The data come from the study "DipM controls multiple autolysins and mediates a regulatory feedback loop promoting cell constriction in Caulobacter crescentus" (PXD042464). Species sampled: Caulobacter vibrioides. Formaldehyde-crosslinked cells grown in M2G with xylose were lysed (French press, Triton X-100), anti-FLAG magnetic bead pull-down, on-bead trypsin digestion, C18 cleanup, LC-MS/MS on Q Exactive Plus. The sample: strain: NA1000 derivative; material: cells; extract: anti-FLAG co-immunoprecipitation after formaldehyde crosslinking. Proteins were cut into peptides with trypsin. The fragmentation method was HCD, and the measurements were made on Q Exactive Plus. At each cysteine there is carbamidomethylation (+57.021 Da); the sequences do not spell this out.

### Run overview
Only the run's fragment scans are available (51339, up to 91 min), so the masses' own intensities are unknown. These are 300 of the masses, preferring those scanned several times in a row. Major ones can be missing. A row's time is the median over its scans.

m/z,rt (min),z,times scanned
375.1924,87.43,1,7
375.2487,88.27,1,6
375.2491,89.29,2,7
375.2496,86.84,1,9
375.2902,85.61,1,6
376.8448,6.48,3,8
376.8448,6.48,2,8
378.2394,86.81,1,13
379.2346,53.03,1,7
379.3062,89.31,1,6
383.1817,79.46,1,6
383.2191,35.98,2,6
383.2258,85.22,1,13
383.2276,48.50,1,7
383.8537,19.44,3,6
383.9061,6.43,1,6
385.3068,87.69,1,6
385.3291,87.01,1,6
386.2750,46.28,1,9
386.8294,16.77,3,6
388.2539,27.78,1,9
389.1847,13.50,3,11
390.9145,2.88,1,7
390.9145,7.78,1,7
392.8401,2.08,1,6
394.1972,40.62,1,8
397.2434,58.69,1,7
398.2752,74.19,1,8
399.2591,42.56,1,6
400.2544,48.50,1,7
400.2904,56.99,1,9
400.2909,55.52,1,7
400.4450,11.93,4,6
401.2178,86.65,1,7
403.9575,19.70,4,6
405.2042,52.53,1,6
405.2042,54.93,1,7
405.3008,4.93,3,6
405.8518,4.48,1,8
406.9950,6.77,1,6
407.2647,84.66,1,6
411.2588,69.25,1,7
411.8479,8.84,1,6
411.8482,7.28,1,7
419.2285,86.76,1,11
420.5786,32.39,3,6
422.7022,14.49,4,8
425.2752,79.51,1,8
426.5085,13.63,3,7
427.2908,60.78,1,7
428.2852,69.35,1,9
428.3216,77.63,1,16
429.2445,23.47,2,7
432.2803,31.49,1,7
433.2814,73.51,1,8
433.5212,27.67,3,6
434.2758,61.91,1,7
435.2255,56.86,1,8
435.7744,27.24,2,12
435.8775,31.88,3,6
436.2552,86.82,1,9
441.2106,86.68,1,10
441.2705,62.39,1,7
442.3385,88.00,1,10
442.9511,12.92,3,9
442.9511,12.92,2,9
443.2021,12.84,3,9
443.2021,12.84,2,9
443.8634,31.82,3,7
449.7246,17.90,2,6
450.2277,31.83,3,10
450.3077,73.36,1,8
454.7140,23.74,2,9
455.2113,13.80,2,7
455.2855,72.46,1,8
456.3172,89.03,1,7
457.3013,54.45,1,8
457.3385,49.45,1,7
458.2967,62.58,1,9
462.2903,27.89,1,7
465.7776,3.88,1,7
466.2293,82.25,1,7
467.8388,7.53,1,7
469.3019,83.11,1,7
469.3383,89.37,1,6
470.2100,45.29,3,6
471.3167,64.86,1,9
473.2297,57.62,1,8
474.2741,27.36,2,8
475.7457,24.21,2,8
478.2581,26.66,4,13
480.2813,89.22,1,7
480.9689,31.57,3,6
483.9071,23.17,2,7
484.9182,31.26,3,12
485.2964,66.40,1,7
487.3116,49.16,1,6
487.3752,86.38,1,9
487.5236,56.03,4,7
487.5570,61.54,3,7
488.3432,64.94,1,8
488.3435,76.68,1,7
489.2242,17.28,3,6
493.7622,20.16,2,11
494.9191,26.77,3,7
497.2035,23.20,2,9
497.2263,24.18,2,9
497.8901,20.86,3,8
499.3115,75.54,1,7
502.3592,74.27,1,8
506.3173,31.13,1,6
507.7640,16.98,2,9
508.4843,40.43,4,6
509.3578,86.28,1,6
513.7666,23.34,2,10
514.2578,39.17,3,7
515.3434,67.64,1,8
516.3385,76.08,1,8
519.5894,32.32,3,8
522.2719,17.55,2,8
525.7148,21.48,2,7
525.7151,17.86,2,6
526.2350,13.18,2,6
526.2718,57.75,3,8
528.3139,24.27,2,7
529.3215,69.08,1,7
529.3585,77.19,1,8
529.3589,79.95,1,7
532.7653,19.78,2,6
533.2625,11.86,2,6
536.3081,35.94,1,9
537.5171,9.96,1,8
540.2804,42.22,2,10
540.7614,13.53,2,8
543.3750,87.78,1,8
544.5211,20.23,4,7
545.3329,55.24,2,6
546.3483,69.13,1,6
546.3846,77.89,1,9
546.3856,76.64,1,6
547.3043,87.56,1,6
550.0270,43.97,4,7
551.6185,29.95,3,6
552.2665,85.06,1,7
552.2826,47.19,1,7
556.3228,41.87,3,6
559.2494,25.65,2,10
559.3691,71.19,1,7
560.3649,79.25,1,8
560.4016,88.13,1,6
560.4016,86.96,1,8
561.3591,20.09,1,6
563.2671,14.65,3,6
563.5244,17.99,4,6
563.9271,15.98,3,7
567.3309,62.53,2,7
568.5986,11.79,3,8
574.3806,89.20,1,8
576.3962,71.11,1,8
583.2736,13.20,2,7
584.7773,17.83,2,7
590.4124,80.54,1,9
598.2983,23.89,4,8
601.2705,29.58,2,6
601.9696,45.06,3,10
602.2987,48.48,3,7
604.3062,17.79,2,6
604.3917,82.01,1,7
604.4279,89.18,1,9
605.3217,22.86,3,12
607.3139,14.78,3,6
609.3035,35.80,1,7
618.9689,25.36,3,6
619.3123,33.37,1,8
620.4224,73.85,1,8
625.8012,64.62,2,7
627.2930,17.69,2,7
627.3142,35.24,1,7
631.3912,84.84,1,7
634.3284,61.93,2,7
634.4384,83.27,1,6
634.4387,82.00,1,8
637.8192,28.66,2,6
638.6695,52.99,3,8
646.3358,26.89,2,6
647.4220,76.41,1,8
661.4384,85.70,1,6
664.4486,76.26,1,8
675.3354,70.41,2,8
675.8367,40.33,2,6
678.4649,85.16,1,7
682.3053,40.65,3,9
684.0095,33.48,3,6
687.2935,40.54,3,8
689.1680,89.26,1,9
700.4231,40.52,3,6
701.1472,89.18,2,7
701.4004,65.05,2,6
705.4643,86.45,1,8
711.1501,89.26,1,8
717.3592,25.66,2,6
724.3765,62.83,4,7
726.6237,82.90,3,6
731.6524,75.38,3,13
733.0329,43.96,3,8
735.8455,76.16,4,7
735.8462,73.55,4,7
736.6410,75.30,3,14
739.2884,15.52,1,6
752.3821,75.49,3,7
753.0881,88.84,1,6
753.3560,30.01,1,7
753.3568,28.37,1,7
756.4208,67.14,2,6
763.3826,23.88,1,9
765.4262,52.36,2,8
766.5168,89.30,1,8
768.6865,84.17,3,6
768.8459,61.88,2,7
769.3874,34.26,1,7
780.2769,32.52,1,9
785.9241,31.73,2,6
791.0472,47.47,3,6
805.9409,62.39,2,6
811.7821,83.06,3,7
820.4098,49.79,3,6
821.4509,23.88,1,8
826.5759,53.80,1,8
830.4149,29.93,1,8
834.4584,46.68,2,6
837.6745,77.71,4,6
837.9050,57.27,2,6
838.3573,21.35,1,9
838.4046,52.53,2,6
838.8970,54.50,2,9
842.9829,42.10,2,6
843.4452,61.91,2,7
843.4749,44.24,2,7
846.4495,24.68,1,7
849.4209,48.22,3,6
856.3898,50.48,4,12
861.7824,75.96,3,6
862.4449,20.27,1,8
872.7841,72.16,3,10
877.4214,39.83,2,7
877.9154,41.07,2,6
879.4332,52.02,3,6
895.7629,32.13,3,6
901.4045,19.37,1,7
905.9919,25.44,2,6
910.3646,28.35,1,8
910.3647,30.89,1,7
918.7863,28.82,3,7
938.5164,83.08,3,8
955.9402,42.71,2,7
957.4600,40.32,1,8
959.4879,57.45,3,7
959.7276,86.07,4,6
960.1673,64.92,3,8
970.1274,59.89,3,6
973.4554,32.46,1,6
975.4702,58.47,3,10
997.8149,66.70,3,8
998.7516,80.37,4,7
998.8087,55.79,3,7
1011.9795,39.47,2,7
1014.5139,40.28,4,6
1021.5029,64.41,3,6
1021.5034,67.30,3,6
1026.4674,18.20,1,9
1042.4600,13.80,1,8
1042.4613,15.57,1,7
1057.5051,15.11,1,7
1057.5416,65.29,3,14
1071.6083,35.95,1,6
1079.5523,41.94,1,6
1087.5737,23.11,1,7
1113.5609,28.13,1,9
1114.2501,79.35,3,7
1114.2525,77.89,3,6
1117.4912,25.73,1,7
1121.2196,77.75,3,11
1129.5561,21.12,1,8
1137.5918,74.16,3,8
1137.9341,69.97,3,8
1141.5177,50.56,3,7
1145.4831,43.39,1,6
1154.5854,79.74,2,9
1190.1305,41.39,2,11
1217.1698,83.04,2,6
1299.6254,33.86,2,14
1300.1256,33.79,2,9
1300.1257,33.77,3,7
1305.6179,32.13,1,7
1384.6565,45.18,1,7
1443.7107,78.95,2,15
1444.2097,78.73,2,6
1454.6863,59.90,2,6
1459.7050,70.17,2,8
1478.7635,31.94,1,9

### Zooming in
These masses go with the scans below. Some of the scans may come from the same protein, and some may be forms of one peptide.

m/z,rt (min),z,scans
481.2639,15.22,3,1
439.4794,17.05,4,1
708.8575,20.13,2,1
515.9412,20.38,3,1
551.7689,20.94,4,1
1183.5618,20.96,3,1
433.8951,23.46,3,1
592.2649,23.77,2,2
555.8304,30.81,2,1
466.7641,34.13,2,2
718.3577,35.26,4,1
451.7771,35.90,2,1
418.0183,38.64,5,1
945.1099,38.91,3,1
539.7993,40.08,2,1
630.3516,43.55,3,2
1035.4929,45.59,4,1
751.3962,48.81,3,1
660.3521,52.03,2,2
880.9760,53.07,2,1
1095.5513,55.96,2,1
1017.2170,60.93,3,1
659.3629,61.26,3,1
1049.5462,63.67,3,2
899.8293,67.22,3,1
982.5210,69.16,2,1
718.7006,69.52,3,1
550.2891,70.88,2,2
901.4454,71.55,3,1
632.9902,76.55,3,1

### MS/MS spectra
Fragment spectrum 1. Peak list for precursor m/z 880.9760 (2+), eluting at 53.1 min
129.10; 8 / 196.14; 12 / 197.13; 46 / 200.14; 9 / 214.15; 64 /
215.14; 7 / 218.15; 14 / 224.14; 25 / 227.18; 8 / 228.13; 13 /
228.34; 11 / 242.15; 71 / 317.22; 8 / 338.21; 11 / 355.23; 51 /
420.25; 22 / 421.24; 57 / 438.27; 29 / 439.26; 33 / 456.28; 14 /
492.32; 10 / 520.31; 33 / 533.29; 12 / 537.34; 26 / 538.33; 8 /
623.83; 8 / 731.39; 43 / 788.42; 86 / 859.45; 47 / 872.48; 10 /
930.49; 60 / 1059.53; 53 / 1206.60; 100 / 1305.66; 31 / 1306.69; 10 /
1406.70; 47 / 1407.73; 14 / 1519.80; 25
Explained peaks: y2 +AK 218.15; y3 +V 317.22; y5 +SE 533.29; y7 +PT 731.39; y8 +G 788.42; y9 +A 859.45; y10 +A 930.49; y11 +E 1059.53; y12 +F 1206.60; y13 +V 1305.66; y14 +T 1406.70; y15 +L 1519.80; b2 +QL 242.15; b3 +L 355.23; b4 +T 456.28; y1-H2O 129.10; y2-H2O 200.14; b2-H2O 224.14; b3-NH3 338.21; b4-H2O 438.27; b4-NH3 439.26; b5-H2O 537.34; b5-NH3 538.33; a2 214.15; internal LT-H2O 197.13; internal LT 215.14; internal LL 227.18
Peptide call: QLLTVFEAAGPTSEVAK (confidence 99%)
Source protein: Thioredoxin (CCNA_00109, A0A0H3C5Z7)

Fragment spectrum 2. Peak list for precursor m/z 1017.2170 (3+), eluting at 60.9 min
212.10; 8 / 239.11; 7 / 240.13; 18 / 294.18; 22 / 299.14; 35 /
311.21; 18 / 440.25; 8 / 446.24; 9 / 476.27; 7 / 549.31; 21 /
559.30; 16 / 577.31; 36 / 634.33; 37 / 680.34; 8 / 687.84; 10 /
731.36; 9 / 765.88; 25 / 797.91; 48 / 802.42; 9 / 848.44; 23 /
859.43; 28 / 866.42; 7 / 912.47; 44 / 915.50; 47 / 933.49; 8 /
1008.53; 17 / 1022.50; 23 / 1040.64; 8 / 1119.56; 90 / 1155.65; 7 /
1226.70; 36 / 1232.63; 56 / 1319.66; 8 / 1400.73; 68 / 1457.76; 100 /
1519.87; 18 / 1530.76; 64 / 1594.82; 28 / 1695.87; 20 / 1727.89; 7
Explained peaks: y4 446.24; y7 +GVE 731.36; y9 +GA 859.43; y10 +Y 1022.50; y12 +PL 1232.63; y13 +S 1319.66; y15 +PN 1530.76; y15++ 765.88; y18++ +PPV 912.47; b10 1040.64; b11 +D 1155.65; b12 +A 1226.70; b15 +PPV 1519.87; internal PPV 294.18; internal PNS 299.14
Peptide call: VKVSGTELLLDAPPVPNSPLYGAGVEVGDR (confidence 90%)
Source protein: M61 glycyl aminopeptidase (CCNA_02622, A0A0H3CCL1)

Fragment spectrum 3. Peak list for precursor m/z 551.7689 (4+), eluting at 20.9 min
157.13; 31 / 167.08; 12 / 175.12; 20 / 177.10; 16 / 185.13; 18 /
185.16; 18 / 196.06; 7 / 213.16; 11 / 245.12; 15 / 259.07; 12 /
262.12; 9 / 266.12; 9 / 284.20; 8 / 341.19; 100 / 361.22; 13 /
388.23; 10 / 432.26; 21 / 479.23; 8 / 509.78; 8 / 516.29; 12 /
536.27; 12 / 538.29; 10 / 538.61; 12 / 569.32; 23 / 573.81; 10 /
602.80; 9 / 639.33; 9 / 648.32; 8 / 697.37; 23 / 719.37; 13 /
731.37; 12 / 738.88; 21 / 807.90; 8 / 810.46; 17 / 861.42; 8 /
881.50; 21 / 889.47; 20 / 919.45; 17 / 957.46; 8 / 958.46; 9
Explained peaks: y1 +R 175.12; y3 +VS 361.22; y4 +A 432.26; y5 +H 569.32; y6 +Q 697.37; y7 +I 810.46; y8 +A 881.50; y9++ +H 509.78; y10++ +G 538.29; y11++ +A 573.81; y12++ +M 639.33; y15++ +GAA 738.88; y16+++ +H 538.61; b3 +GGF 262.12; y2-NH3 245.12; internal HGA 266.12
Peptide call: GGFNNTHGAAMAGHAIQHAVSR (confidence 99%)
Source protein: acetyl-CoA C-acyltransferase (CCNA_03575, A0A0H3CFB3)

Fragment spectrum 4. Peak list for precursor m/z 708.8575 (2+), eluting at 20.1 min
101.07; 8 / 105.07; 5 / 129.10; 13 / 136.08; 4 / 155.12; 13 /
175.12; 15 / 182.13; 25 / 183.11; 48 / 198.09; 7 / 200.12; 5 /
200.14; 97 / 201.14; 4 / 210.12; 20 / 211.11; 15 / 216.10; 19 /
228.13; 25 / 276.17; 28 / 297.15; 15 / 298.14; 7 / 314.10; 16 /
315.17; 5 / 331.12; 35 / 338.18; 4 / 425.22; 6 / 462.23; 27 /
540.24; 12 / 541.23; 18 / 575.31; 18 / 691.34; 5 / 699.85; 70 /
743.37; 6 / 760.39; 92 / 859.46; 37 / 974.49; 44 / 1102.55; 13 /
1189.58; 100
Explained peaks: y1 +R 175.12; y2 +T 276.17; y4 +GE 462.23; y5 +L 575.31; y7 +GQ 760.39; y8 +V 859.46; y9 +D 974.49; y10 +Q 1102.55; y11 +S 1189.58; b2 +QV 228.13; b3 +S 315.17; y7-NH3 743.37; b2-H2O 210.12; b2-NH3 211.11; b3-H2O 297.15; b3-NH3 298.14; b4-H2O 425.22; b5-H2O 540.24; b5-NH3 541.23; a1 101.07; a2 200.14; precursor-H2O++ 699.85; internal SQ-H2O 198.09; internal SQ 216.10; internal SQD 331.12
Peptide call: QVSQDVGQLGETR (confidence 99%)
Source protein: Cell division protein ZapA (zapA, A0A0H3CCW6)

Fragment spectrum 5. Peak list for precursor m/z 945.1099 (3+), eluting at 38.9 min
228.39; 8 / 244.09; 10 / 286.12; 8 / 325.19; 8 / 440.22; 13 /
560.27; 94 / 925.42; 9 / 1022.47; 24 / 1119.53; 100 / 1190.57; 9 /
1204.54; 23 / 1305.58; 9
Explained peaks: y9 925.42; y10 +P 1022.47; y11 +P 1119.53; y11++ 560.27; y12 +A 1190.57; y13 +D 1305.58; b12 1204.54; b3-H2O 286.12; internal QD 244.09; internal PVQD 440.22
Peptide call: AMTAAGLKDDETPVQDAPPMTMATGASR (confidence 60%)
Source protein: SbsA Ig-like domain-containing protein (CCNA_01080, A0A0H3C5H9), if the peptide is right

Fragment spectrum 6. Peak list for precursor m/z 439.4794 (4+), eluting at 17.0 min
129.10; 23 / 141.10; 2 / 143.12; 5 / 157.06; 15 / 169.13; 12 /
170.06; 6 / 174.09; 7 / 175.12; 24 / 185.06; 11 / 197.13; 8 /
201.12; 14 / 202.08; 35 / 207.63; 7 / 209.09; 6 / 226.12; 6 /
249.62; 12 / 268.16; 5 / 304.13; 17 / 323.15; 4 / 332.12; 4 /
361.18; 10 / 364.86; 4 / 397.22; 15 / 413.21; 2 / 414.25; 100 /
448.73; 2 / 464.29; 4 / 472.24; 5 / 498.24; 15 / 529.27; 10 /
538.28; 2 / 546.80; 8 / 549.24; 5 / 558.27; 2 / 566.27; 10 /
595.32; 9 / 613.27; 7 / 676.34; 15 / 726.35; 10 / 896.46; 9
Explained peaks: y1 +R 175.12; y3 +AD 361.18; y4 +H 498.24; y4++ 249.62; y5 +D 613.27; y6 +L 726.35; y7++ +V 413.21; y8 +A 896.46; y8++ 448.73; y10++ +PV 546.80; y10+++ 364.86; y11++ +P 595.32; y11+++ 397.22; b5 566.27; y10-NH3++ 538.28; b2-H2O 226.12; b5-NH3 549.24; internal PVA 268.16; internal ANH 323.15; internal PPVAV 464.29
Peptide call: DKANHPPVAVLDHADR (confidence 99%)
Source protein: Salicylate hydroxylase (CCNA_00539, A0A0H3C627)

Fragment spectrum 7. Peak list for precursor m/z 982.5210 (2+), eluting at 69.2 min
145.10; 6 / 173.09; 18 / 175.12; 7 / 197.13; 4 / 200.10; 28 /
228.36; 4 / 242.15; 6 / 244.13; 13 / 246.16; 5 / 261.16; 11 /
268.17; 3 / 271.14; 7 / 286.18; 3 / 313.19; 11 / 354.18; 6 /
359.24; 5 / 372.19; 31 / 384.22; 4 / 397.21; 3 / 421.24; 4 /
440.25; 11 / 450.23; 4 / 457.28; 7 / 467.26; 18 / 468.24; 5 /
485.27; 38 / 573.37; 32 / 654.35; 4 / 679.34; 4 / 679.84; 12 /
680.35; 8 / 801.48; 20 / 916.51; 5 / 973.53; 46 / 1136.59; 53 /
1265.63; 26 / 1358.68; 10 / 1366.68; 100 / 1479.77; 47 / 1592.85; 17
Explained peaks: y1 +R 175.12; y2 +A 246.16; y3 +L 359.24; y5 +TL 573.37; y7 +LD 801.48; y8 +D 916.51; y9 +G 973.53; y10 +Y 1136.59; y11 +E 1265.63; y12 +T 1366.68; y13 +I 1479.77; y14 +L 1592.85; b2 +TA 173.09; b3 +A 244.13; b4 +Q 372.19; b5 +L 485.27; b4-H2O 354.18; b5-H2O 467.26; b5-NH3 468.24; a2 145.10; a5 457.28; internal AQ 200.10; internal QL 242.15; internal AAQ 271.14; internal AQL 313.19
Peptide call: TAAQLITEYGDLDTLLAR (confidence 99%)
Source protein: DNA polymerase I (polA, A0A0H3CCK5)

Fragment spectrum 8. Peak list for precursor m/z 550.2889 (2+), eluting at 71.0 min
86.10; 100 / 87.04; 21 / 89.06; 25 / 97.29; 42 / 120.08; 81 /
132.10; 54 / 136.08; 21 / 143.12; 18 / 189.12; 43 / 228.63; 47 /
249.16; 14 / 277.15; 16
Explained peaks: y1 +L 132.10; y2 +G 189.12; b2 +YL 277.15; a2 249.16; immonium L/I 86.10; immonium F 120.08; immonium Y 136.08
Peptide call: YLSTALFDGL (confidence 90%)
Source protein: cysteine synthase (CCNA_03740, A0A0H3CE62)

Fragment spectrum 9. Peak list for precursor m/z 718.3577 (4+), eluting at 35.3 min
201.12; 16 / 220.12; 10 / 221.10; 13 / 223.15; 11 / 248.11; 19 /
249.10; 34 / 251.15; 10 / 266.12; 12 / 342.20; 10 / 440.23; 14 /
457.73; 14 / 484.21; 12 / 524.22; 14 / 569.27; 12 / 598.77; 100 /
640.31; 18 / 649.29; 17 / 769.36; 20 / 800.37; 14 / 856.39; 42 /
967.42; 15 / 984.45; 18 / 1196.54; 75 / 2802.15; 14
Explained peaks: y3 +HQR 440.23; y4 +E 569.27; y5 +A 640.31; y6 +E 769.36; y7 +S 856.39; y8 +Q 984.45; y10 +PD 1196.54; y10++ 598.77; y11++ +T 649.29; b2 +QH 266.12; y8-NH3 967.42; y8-NH3++ 484.21; b2-H2O 248.11; b2-NH3 249.10; b4-NH3 524.22; b7-NH3++ 457.73; internal SI 201.12; internal VEL 342.20
Peptide call: QHQFYKVELVSITTPDQSEAEHQR (confidence 90%)
Source protein: Serine--tRNA ligase (serS, B8GX53)

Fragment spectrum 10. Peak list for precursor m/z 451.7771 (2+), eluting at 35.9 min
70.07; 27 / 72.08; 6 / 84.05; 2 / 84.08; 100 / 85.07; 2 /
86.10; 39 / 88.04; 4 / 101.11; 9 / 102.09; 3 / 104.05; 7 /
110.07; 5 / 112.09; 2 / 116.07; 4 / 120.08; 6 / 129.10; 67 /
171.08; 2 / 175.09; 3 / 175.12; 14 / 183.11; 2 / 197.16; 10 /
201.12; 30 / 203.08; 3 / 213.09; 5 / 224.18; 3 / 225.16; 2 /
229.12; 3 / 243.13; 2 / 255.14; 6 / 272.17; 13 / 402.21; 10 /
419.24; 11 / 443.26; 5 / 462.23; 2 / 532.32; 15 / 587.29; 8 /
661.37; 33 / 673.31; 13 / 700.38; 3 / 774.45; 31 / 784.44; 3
Explained peaks: y1 +R 175.12; y3 +PF 419.24; y4 +L 532.32; y5 +E 661.37; y6 +L 774.45; y3-NH3 402.21; b2-H2O 224.18; b2-NH3 225.16; a1 101.11; precursor-NH3++ 443.26; immonium P 70.07; immonium E-H2O 84.05; immonium K-NH3 84.08; immonium L/I 86.10; immonium R-NH3 112.09; immonium F 120.08
Peptide call: KLELPFR (confidence 90%); or KLELFPR (confidence 5%)
These differ by one swap of neighbours.
Source protein: Serine--tRNA ligase (serS, B8GX53)

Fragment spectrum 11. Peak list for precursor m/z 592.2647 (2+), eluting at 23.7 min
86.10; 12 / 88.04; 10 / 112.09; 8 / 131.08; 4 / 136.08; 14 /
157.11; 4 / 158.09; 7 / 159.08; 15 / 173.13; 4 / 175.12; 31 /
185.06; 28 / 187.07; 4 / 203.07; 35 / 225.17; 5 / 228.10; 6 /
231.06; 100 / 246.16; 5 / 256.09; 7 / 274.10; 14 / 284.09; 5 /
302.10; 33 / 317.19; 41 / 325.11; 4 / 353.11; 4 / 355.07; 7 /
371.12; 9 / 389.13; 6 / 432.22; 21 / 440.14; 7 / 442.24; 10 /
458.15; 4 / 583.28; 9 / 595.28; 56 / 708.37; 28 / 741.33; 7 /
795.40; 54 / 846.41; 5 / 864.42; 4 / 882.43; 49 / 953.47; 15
Explained peaks: y1 +R 175.12; y2 +A 246.16; y3 +A 317.19; y4 +D 432.22; y5 +Y 595.28; y6 +L 708.37; y7 +S 795.40; y8 +S 882.43; y9 +A 953.47; b2 +DD 231.06; b3 +A 302.10; b4 +S 389.13; y1-H2O 157.11; y1-NH3 158.09; y8-H2O 864.42; b3-H2O 284.09; b4-H2O 371.12; b5-H2O 458.15; a1 88.04; a2 203.07; a3 274.10; internal AS-CO 131.08; internal AS 159.08; internal DA 187.07; immonium L/I 86.10; immonium R-NH3 112.09; immonium Y 136.08
Peptide call: DDASSLYDAAR (confidence 99%)
Source protein: cysteine synthase (CCNA_03740, A0A0H3CE62)

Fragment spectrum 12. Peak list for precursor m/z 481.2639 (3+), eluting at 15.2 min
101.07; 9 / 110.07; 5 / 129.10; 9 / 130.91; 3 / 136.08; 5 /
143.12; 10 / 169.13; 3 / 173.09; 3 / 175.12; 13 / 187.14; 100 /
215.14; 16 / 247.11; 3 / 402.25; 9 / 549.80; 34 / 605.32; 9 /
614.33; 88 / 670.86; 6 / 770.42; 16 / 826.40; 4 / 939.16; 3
Explained peaks: y1 +R 175.12; y3 +VQ 402.25; y7 770.42; y10++ +ATR 549.80; y11++ +E 614.33; y12++ +L 670.86; b2 +TL 215.14; y11-H2O++ 605.32; a2 187.14; internal AT 173.09; immonium Q 101.07
Peptide call: TLEATRPAAEVQR (confidence 99%)
Source protein: Salicylate hydroxylase (CCNA_00539, A0A0H3C627)

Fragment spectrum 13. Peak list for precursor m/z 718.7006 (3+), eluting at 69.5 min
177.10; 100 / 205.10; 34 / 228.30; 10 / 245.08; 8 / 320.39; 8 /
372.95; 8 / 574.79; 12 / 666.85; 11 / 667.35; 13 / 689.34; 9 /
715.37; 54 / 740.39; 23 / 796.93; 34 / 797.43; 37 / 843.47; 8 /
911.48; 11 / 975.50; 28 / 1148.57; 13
Explained peaks: y6 715.37; y7 +K 843.47; y10 +SSM 1148.57; y10++ 574.79; y12++ +AL 666.85; y13++ +F 740.39; y14++ +L 796.93; y17++ +EDL 975.50; b2 +GF 205.10; a2 177.10; internal ED 245.08; y12++ 13C 667.35; y14++ 13C 797.43
Peptide call: GFEDLLFALSSMKPADREK (confidence 90%)
Source protein: Glycosyltransferase (CCNA_00466, A0A0H3C5G9)

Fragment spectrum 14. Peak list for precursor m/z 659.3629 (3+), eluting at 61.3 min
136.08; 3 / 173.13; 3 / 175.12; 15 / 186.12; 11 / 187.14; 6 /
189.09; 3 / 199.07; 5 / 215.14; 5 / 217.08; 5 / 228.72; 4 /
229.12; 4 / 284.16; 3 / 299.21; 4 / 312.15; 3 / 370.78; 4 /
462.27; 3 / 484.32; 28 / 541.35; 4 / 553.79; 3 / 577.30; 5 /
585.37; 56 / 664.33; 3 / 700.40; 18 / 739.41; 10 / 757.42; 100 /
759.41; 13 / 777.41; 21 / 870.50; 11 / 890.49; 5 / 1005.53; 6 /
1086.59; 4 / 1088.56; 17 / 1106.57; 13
Explained peaks: y1 +R 175.12; y4 +PLV 484.32; y5 +T 585.37; y6 +D 700.40; y7 +G 757.42; y8 +I 870.50; y10 +DT 1086.59; b2 +GK 186.12; b3 +I 299.21; b4 +Y 462.27; b5 +D 577.30; b6 +S 664.33; b7 +I 777.41; b8 +I 890.49; b9 +D 1005.53; b10 +T 1106.57; b10++ 553.79; y7-H2O 739.41; b7-H2O 759.41; b10-H2O 1088.56; internal TI-CO 187.14; internal DT-CO 189.09; internal DT-H2O 199.07; internal TI 215.14; internal DT 217.08; internal ID 229.12; immonium Y 136.08
Peptide call: GKIYDSIIDTIGDTPLVR (confidence 99%)
Source protein: cysteine synthase (CCNA_03740, A0A0H3CE62)

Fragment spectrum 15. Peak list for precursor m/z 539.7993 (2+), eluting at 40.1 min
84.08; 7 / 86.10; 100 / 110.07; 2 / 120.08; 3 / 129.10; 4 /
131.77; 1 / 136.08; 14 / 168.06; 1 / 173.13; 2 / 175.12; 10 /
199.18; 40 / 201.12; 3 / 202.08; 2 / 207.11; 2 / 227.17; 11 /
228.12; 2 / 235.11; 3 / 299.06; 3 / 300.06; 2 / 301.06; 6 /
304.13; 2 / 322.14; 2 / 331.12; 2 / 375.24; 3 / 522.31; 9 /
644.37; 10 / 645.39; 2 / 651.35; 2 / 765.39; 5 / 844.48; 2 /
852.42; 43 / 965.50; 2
Explained peaks: y1 +R 175.12; y3 +SL 375.24; y4 +F 522.31; y5 +E 651.35; y6 +N 765.39; y7 +S 852.42; y8 +L 965.50; b2 +LL 227.17; a2 199.18; internal LS-CO 173.13; internal LS 201.12; internal SN 202.08; internal FS-CO 207.11; internal FS 235.11; internal SNE 331.12; immonium L/I 86.10; immonium F 120.08
Peptide call: LLSNEFSLR (confidence 99%)
Source protein: DNA polymerase I (polA, A0A0H3CCK5)

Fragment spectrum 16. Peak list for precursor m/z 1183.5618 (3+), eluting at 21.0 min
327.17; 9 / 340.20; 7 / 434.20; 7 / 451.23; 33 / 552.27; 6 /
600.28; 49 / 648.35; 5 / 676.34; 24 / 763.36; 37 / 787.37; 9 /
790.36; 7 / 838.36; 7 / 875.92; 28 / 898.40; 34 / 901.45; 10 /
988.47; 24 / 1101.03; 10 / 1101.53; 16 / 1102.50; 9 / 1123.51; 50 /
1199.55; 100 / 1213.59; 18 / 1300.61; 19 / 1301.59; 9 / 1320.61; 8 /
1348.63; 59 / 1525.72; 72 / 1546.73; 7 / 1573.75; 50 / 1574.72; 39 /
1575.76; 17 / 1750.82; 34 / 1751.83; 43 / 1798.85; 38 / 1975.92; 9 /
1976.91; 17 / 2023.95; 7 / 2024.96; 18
Explained peaks: y8 790.36; y11 +PSQ 1102.50; y12 +P 1199.55; y12++ 600.28; y13 +T 1300.61; y15 +PQ 1525.72; y15++ 763.36; y17 +PQ 1750.82; y17++ 875.92; y19 +PQ 1975.92; y19++ 988.47; y21++ +PQ 1101.03; y23++ +PQ 1213.59; b8 898.40; b10 +PQ 1123.51; b12 +PQ 1348.63; b14 +PQ 1573.75; b14++ 787.37; b16 +PQ 1798.85; b18 +PQ 2023.95; internal PQT 327.17; internal QPQP 451.23; internal PQPQPQ 676.34; y21++ 13C 1101.53; y17 13C 1751.83; y19 13C 1976.91
Peptide call: GDDRPQTQPQPQPQPQPQPQTPPSQGGGSGWNR (confidence 90%)
Source protein: Nickel/cobalt transporter regulator (CCNA_02205, A0A0H3C9T6)

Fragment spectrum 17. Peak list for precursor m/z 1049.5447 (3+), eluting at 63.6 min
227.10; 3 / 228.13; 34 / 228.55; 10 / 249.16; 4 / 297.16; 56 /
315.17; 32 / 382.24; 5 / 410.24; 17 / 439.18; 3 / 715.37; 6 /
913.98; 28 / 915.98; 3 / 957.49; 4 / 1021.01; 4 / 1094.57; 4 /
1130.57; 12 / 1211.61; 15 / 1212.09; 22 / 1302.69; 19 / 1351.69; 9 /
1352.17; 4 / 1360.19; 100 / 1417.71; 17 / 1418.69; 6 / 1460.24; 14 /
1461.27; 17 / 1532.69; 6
Explained peaks: y6 715.37; y12 1302.69; y13 +D 1417.71; y17++ 913.98; y19++ +VD 1021.01; y20++ +F 1094.57; y22++ +YA 1211.61; y25++ +PTV 1360.19; y27++ +SI 1460.24; b2 +VQ 228.13; b3 +S 315.17; y25-NH3++ 1351.69; b3-H2O 297.16; b4-H2O 410.24; internal PE 227.10
Peptide call: VQSIPTVYAFVDGRPVDAFQGALPESQVR (confidence 90%)
Source protein: Thioredoxin (CCNA_00109, A0A0H3C5Z7)

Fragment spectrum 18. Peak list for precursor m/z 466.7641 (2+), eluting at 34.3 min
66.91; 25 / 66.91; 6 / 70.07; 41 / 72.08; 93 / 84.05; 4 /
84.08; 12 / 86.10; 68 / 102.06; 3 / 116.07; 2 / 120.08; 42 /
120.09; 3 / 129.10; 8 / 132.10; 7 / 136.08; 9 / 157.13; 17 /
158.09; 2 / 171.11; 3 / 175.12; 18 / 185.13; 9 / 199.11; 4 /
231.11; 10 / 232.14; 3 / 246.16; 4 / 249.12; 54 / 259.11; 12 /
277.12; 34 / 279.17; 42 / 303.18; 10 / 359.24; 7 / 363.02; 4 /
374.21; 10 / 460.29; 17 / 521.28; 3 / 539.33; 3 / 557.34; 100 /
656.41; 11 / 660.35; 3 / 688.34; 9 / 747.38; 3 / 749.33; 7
Explained peaks: y1 +R 175.12; y2 +A 246.16; y3 +L 359.24; y4 +T 460.29; y5 +P 557.34; y5++ 279.17; y6 +V 656.41; b2 +EF 277.12; y1-NH3 158.09; y5-H2O 539.33; b2-H2O 259.11; a1 102.06; a2 249.12; internal LA-CO 157.13; internal PT-CO 171.11; internal LA 185.13; internal PT 199.11; immonium P 70.07; immonium V 72.08; immonium E-H2O 84.05; immonium L/I 86.10; immonium F 120.08
Peptide call: EFVPTLAR (confidence 99%)
Source protein: 2-dehydro-3-deoxyphosphooctonate aldolase (kdsA, B8H5A9)

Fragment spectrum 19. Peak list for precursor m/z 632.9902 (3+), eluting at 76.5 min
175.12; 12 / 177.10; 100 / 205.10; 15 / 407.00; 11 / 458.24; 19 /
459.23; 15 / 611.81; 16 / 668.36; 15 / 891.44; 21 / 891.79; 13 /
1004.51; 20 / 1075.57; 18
Against scan 13, this peptide measures about 257.13 Da lighter. Recurring here: scan 13's b2. Moved by the same mass, divided by the ion's charge: scan 13's y6 to 458.24 (y4 here), y10 to 891.44 (y8 here), y13++ to 611.81 (y11++ here), y14++ to 668.36 (y12++ here).
Explained peaks: y1 +R 175.12; y4 +PAD 458.24; y8 891.44; y9 +L 1004.51; y10 +A 1075.57; y11++ +F 611.81; y12++ +L 668.36; b2 +GF 205.10; a2 177.10
Peptide call: GFEDLLFALSSMKPADR (confidence 99%)
Source protein: Glycosyltransferase (CCNA_00466, A0A0H3C5G9)

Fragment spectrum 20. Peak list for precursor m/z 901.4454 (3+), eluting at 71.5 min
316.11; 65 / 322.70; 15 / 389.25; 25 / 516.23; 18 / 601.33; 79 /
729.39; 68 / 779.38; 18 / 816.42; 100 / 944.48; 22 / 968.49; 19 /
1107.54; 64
Explained peaks: y3 +TLR 389.25; y5 +PD 601.33; y7 +GA 729.39; y8 +S 816.42; y9 +Q 944.48; y10 +Y 1107.54; b3 +AED 316.11; b5 +VT 516.23
Peptide call: AEDVTPALLAWDAEIYQSGAPDTLR (confidence 90%)
Source protein: Cytokinin riboside 5'-monophosphate phosphoribohydrolase (CCNA_01372, A0A0H3C6D2)

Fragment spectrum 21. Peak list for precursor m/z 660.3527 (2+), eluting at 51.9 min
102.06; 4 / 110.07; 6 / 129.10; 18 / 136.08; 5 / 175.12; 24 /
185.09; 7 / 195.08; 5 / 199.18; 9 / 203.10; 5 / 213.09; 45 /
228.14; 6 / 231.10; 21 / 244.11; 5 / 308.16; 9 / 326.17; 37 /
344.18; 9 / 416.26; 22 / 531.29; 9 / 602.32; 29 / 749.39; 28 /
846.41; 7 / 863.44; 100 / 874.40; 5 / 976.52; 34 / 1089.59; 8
Explained peaks: y1 +R 175.12; y3 +QI 416.26; y4 +D 531.29; y5 +A 602.32; y6 +F 749.39; y7 +N 863.44; y8 +I 976.52; y9 +L 1089.59; b2 +ET 231.10; b3 +L 344.18; y7-NH3 846.41; b2-H2O 213.09; b3-H2O 326.17; a1 102.06; a2 203.10; internal IN 228.14
Peptide call: ETLINFADQIR (confidence 99%)
Source protein: DNA polymerase I (polA, A0A0H3CCK5)

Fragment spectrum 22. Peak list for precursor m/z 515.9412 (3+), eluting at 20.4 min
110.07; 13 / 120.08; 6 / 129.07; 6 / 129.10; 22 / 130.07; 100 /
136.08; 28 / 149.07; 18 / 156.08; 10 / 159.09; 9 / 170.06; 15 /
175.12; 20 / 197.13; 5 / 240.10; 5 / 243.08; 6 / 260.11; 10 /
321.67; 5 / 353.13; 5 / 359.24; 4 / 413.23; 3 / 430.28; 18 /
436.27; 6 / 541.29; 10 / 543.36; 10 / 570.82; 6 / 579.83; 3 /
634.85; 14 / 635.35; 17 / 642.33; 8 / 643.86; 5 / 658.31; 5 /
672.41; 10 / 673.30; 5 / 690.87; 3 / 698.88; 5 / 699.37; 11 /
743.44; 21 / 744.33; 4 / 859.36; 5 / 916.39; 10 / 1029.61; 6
Explained peaks: y1 +R 175.12; y3 +AI 359.24; y4 +A 430.28; y5 +I 543.36; y6 +E 672.41; y7 +A 743.44; y8++ +K 436.27; y10 +GT 1029.61; y11++ +E 579.83; y12++ +Q 643.86; b2 +MQ 260.11; y11-H2O++ 570.82; y12-H2O++ 634.85; y12-NH3++ 635.35; y13-H2O++ 698.88; y13-NH3++ 699.37; b2-NH3 243.08
Peptide call: MQQEGTKAEIAAIR (confidence 99%)
Source protein: Cell division protein ZapA (zapA, A0A0H3CCW6)

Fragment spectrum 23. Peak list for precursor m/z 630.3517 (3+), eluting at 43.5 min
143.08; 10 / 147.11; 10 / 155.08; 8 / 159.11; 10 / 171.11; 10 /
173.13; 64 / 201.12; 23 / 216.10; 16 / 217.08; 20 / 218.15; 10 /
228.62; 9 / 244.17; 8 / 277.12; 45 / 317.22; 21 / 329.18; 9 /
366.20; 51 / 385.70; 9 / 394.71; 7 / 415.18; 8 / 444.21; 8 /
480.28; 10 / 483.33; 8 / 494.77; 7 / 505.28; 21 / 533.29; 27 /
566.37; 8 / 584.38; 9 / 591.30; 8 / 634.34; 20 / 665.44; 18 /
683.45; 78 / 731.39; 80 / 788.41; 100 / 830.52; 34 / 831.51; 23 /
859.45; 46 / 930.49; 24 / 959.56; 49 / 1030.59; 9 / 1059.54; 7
Compared with scan 1, this peptide measures about 128.10 Da heavier. Recurring here: that scan's y2, y3, y5, y7, y8, y9, y10 and y11. Moved by the same mass: scan 1's b3 to 483.33 (b4 here), b4 to 584.38 (b5 here).
Explained peaks: y1 +K 147.11; y2 +A 218.15; y3 +V 317.22; y3++ 159.11; y5 +SE 533.29; y6 +T 634.34; y7 +P 731.39; y7++ 366.20; y8 +G 788.41; y8++ 394.71; y9 +A 859.45; y10 +A 930.49; y11 +E 1059.54; b4 483.33; b5 +T 584.38; b6 +V 683.45; b7 +F 830.52; b8 +E 959.56; b8++ 480.28; b9 +A 1030.59; y2-NH3 201.12; y8-H2O++ 385.70; b5-H2O 566.37; b6-H2O 665.44; internal AA 143.08; internal GP 155.08; internal VA 171.11; internal SE 217.08; internal FE 277.12; internal PTSE 415.18
Peptide call: KQLLTVFEAAGPTSEVAK (confidence 99%)
Source protein: Thioredoxin (CCNA_00109, A0A0H3C5Z7)

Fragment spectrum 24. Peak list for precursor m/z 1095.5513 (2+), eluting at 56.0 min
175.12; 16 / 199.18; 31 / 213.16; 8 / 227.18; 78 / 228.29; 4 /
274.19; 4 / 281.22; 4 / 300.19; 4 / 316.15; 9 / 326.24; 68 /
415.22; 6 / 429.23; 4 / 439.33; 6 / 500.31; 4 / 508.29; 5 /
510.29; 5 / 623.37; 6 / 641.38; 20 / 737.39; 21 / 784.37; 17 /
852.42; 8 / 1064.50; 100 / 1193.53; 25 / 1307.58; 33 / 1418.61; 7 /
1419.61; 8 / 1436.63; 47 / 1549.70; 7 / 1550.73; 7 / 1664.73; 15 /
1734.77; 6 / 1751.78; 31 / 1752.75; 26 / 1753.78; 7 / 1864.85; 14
Explained peaks: y1 +R 175.12; y2 +V 274.19; y4 +SF 508.29; y6 +TQ 737.39; y7 +D 852.42; y9 +PD 1064.50; y10 +E 1193.53; y11 +N 1307.58; y12 +E 1436.63; y13 +I 1549.70; y14 +D 1664.73; y15 +S 1751.78; y16 +L 1864.85; b2 +LI 227.18; b3 +V 326.24; b4 +L 439.33; b6 +SD 641.38; y12-H2O 1418.61; y12-NH3 1419.61; b6-H2O 623.37; a2 199.18; internal IV 213.16; internal VLS 300.19; internal LSD 316.15; internal VLSD 415.22; internal LSDI 429.23
Peptide call: LIVLSDIENEPDDTQSFVR (confidence 99%)
Source protein: Salicylate hydroxylase (CCNA_00539, A0A0H3C627)

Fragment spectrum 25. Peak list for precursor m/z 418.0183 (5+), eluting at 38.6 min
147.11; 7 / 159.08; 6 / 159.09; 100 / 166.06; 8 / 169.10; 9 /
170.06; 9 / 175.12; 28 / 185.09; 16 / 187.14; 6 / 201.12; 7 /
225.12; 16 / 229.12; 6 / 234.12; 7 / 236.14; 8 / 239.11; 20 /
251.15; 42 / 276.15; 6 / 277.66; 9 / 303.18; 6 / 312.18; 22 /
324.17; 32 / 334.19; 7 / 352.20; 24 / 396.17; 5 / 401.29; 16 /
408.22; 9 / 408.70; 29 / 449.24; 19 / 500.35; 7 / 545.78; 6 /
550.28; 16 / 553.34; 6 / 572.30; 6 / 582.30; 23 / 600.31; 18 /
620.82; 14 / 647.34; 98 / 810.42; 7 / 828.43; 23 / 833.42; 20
Explained peaks: y1 +R 175.12; y2 +H 312.18; y3 +H 449.24; y3++ 225.12; y4 +T 550.28; y5 +P 647.34; y5++ 324.17; y6 +W 833.42; y9++ +TGV 545.78; b2 +IH 251.15; b3 +T 352.20; b5 +FT 600.31; b7 +ID 828.43; y6-NH3++ 408.70; y10-H2O++ 572.30; y11-H2O++ 620.82; b5-H2O 582.30; b7-H2O 810.42; internal TG 159.08; internal PA 169.10; internal ID-CO 201.12; internal ID 229.12; internal HT 239.11; immonium W 159.09
Peptide call: IHTFTIDPATGVWPTHHR (confidence 99%)
Source protein: Succinate--CoA ligase [ADP-forming] subunit beta (sucC, B8GYZ1)

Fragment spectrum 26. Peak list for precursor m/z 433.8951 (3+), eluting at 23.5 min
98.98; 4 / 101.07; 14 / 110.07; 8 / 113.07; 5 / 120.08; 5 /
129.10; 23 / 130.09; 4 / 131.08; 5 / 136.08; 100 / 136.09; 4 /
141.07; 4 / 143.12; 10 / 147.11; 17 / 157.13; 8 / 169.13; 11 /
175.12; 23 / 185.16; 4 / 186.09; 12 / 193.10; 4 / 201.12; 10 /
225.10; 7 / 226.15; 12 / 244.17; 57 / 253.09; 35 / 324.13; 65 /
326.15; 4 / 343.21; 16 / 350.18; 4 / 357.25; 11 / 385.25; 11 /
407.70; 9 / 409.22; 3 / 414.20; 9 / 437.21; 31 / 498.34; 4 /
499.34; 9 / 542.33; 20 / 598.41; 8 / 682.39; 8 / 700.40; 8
Explained peaks: y1 +K 147.11; y2 +P 244.17; y3 +L 357.25; y5 +GQ 542.33; y7 +GT 700.40; b2 +DH 253.09; b3 +A 324.13; b4 +L 437.21; y1-H2O 129.10; y1-NH3 130.09; y2-H2O 226.15; y7-H2O 682.39; a2 225.10; a4 409.22; internal GQ 186.09; immonium Q 101.07; immonium H 110.07; immonium Y 136.08
Peptide call: DHALYGTGQLPK (confidence 99%)
Source protein: Serine--tRNA ligase (serS, B8GX53)

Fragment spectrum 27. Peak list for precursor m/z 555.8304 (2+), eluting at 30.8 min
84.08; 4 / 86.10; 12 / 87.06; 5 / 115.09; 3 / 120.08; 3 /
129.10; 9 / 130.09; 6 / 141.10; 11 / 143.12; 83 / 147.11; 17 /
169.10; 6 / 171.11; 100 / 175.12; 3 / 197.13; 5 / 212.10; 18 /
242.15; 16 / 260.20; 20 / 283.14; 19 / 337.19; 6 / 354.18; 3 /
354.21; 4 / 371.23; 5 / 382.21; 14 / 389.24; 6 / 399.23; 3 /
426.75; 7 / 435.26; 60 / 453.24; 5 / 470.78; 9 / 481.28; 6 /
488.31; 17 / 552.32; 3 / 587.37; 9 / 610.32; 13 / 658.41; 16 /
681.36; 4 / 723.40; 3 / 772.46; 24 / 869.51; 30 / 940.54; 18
Explained peaks: y1 +K 147.11; y2 +I 260.20; y3 +E 389.24; y4 +V 488.31; y5 +V 587.37; y6 +A 658.41; y7 +N 772.46; y8 +P 869.51; y8++ 435.26; y9 +A 940.54; y9++ 470.78; b2 +AV 171.11; b3 +A 242.15; y1-H2O 129.10; y1-NH3 130.09; y3-H2O 371.23; y8-NH3++ 426.75; a2 143.12; internal AP-CO 141.10; internal AP 169.10; internal PN 212.10; internal APN 283.14; internal APNA 354.18; internal VAPN 382.21; internal AVVE 399.23; internal PNAVV 481.28; internal PNAVVE 610.32; immonium K-NH3 84.08; immonium L/I 86.10; immonium N 87.06
Peptide call: AVAPNAVVEIK (confidence 99%)
Source protein: 2-dehydro-3-deoxyphosphooctonate aldolase (kdsA, B8H5A9)

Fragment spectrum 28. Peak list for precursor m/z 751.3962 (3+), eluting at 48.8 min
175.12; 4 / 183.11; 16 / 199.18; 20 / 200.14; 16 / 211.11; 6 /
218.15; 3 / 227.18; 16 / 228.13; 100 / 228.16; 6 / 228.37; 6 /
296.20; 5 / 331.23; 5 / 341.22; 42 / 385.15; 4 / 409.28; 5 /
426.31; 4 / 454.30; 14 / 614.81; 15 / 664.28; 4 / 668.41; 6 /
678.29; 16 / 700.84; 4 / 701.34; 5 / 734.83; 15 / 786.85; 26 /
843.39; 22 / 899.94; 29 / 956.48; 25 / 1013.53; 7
Explained peaks: y2 +AK 218.15; y3 +L 331.23; y6 +LSH 668.41; y10++ 614.81; y12++ +GD 700.84; y14++ +GD 786.85; y15++ +I 843.39; y16++ +I 899.94; y17++ +I 956.48; b2 +LN 228.13; b3 +I 341.22; b4 +I 454.30; b2-NH3 211.11; a2 200.14; a4 426.31; internal II-CO 199.18; internal II 227.18; y12++ 13C 701.34
Peptide call: LNIIIIGDGDCREDLSHLAK (confidence 99%)
Source protein: Glycosyltransferase (CCNA_00466, A0A0H3C5G9)

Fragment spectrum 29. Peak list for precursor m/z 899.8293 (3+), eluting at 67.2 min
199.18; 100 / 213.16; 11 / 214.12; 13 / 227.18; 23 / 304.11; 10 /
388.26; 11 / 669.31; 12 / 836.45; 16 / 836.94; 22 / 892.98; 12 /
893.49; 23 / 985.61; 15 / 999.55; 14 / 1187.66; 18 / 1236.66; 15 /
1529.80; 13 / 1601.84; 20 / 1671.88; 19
Explained peaks: y4 388.26; y10 985.61; y12 +SD 1187.66; y15 +NDL 1529.80; y17 +AA 1671.88; y17++ 836.45; y18++ +I 892.98; y20++ +NV 999.55; b2 +II 227.18; a2 199.18; internal VI 213.16; internal NV 214.12; y17++ 13C 836.94; y18++ 13C 893.49
Peptide call: IISESGLNVIAANDLSDGAEKIVAAVK (confidence 90%)
Source protein: Succinate--CoA ligase [ADP-forming] subunit beta (sucC, B8GYZ1)

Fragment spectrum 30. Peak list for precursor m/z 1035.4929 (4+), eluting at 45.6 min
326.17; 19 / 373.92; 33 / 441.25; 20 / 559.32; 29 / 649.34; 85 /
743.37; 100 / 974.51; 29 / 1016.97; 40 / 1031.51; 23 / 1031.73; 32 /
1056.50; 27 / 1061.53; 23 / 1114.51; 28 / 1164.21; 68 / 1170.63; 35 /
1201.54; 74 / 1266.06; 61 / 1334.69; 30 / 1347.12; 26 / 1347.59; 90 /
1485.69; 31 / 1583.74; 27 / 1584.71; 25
Explained peaks: y5 559.32; y14++ 743.37; y19++ 1016.97; y32+++ 1164.21; b5 441.25; b7 +AH 649.34; b10 +PEV 974.51; b12 +PV 1170.63; b30++ 1583.74; internal PEV 326.17
Peptide call: AAVQAAHPEVPVYIYESSGHGFNNDGRPDSDLADAELAR (confidence 60%)
Source protein: Carboxymethylenebutenolidase (CCNA_00511, A0A0H3C611), if the peptide is right

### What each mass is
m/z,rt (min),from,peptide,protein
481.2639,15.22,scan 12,TLEATRPAAEVQR,Salicylate hydroxylase (A0A0H3C627)
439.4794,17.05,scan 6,DKANHPPVAVLDHADR,Salicylate hydroxylase (A0A0H3C627)
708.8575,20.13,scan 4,QVSQDVGQLGETR,zapA
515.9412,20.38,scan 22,MQQEGTKAEIAAIR,zapA
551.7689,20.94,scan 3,GGFNNTHGAAMAGHAIQHAVSR,acetyl-CoA C-acyltransferase (A0A0H3CFB3)
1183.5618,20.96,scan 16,GDDRPQTQPQPQPQPQPQPQTPPSQGGGSGWNR,Nickel/cobalt transporter regulator (A0A0H3C9T6)
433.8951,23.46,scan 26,DHALYGTGQLPK,serS
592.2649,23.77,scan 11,DDASSLYDAAR,cysteine synthase (A0A0H3CE62)
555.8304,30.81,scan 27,AVAPNAVVEIK,kdsA
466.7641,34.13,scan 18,EFVPTLAR,kdsA
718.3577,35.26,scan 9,QHQFYKVELVSITTPDQSEAEHQR,serS
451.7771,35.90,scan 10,KLELPFR,serS
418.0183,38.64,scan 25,IHTFTIDPATGVWPTHHR,sucC
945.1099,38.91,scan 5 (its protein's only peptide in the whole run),AMTAAGLKDDETPVQDAPPMTMATGASR (uncertain),"SbsA Ig-like domain-containing protein (A0A0H3C5H9), if the peptide is right (rests on one peptide)"
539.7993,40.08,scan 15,LLSNEFSLR,polA
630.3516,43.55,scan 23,KQLLTVFEAAGPTSEVAK,Thioredoxin (A0A0H3C5Z7)
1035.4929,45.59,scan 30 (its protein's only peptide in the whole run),AAVQAAHPEVPVYIYESSGHGFNNDGRPDSDLADAELAR (uncertain),"Carboxymethylenebutenolidase (A0A0H3C611), if the peptide is right (rests on one peptide)"
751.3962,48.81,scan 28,LNIIIIGDGDCREDLSHLAK,Glycosyltransferase (A0A0H3C5G9)
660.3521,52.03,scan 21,ETLINFADQIR,polA
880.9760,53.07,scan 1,QLLTVFEAAGPTSEVAK,Thioredoxin (A0A0H3C5Z7)
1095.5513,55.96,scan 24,LIVLSDIENEPDDTQSFVR,Salicylate hydroxylase (A0A0H3C627)
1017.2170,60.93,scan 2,VKVSGTELLLDAPPVPNSPLYGAGVEVGDR,M61 glycyl aminopeptidase (A0A0H3CCL1)
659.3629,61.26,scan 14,GKIYDSIIDTIGDTPLVR,cysteine synthase (A0A0H3CE62)
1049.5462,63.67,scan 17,VQSIPTVYAFVDGRPVDAFQGALPESQVR,Thioredoxin (A0A0H3C5Z7)
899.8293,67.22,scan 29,IISESGLNVIAANDLSDGAEKIVAAVK,sucC
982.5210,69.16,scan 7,TAAQLITEYGDLDTLLAR,polA
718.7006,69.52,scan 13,GFEDLLFALSSMKPADREK,Glycosyltransferase (A0A0H3C5G9)
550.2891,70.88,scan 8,YLSTALFDGL,cysteine synthase (A0A0H3CE62)
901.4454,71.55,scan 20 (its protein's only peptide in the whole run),AEDVTPALLAWDAEIYQSGAPDTLR,Cytokinin riboside 5'-monophosphate phosphoribohydrolase (A0A0H3C6D2) (rests on one peptide)
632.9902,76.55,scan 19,GFEDLLFALSSMKPADR,Glycosyltransferase (A0A0H3C5G9)

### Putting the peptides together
- Scans 1, 17 and 23: 3 peptides of Thioredoxin (CCNA_00109, A0A0H3C5Z7). These scans cover residues 87-115 and 270-287 of its 299 residues.
- Scans 4 and 22: 2 peptides of Cell division protein ZapA (zapA, A0A0H3CCW6). These scans cover residues 38-50 and 80-93 of its 108 residues.
- Scans 6, 12 and 24: 3 peptides of Salicylate hydroxylase (CCNA_00539, A0A0H3C627). These scans cover residues 36-54, 168-180 and 378-393 of its 486 residues.
- Scans 7, 15 and 21: 3 peptides of DNA polymerase I (polA, A0A0H3CCK5). These scans cover residues 219-236, 247-257 and 585-593 of its 963 residues.
- Scans 8, 11 and 14: 3 peptides of cysteine synthase (CCNA_03740, A0A0H3CE62). These scans cover residues 2-12, 19-36 and 319-328 of its 328 residues.
- Scans 9, 10 and 26: 3 peptides of Serine--tRNA ligase (serS, B8GX53). These scans cover residues 207-218, 333-356 and 367-373 of its 482 residues.
- Scans 13, 19 and 28: 3 peptides of Glycosyltransferase (CCNA_00466, A0A0H3C5G9). These scans cover residues 245-283 of its 414 residues.
- Scans 18 and 27: 2 peptides of 2-dehydro-3-deoxyphosphooctonate aldolase (kdsA, B8H5A9). These scans cover residues 6-16 and 229-236 of its 287 residues.
- Scans 25 and 29: 2 peptides of Succinate--CoA ligase [ADP-forming] subunit beta (sucC, B8GYZ1). These scans cover residues 154-171 and 370-396 of its 399 residues.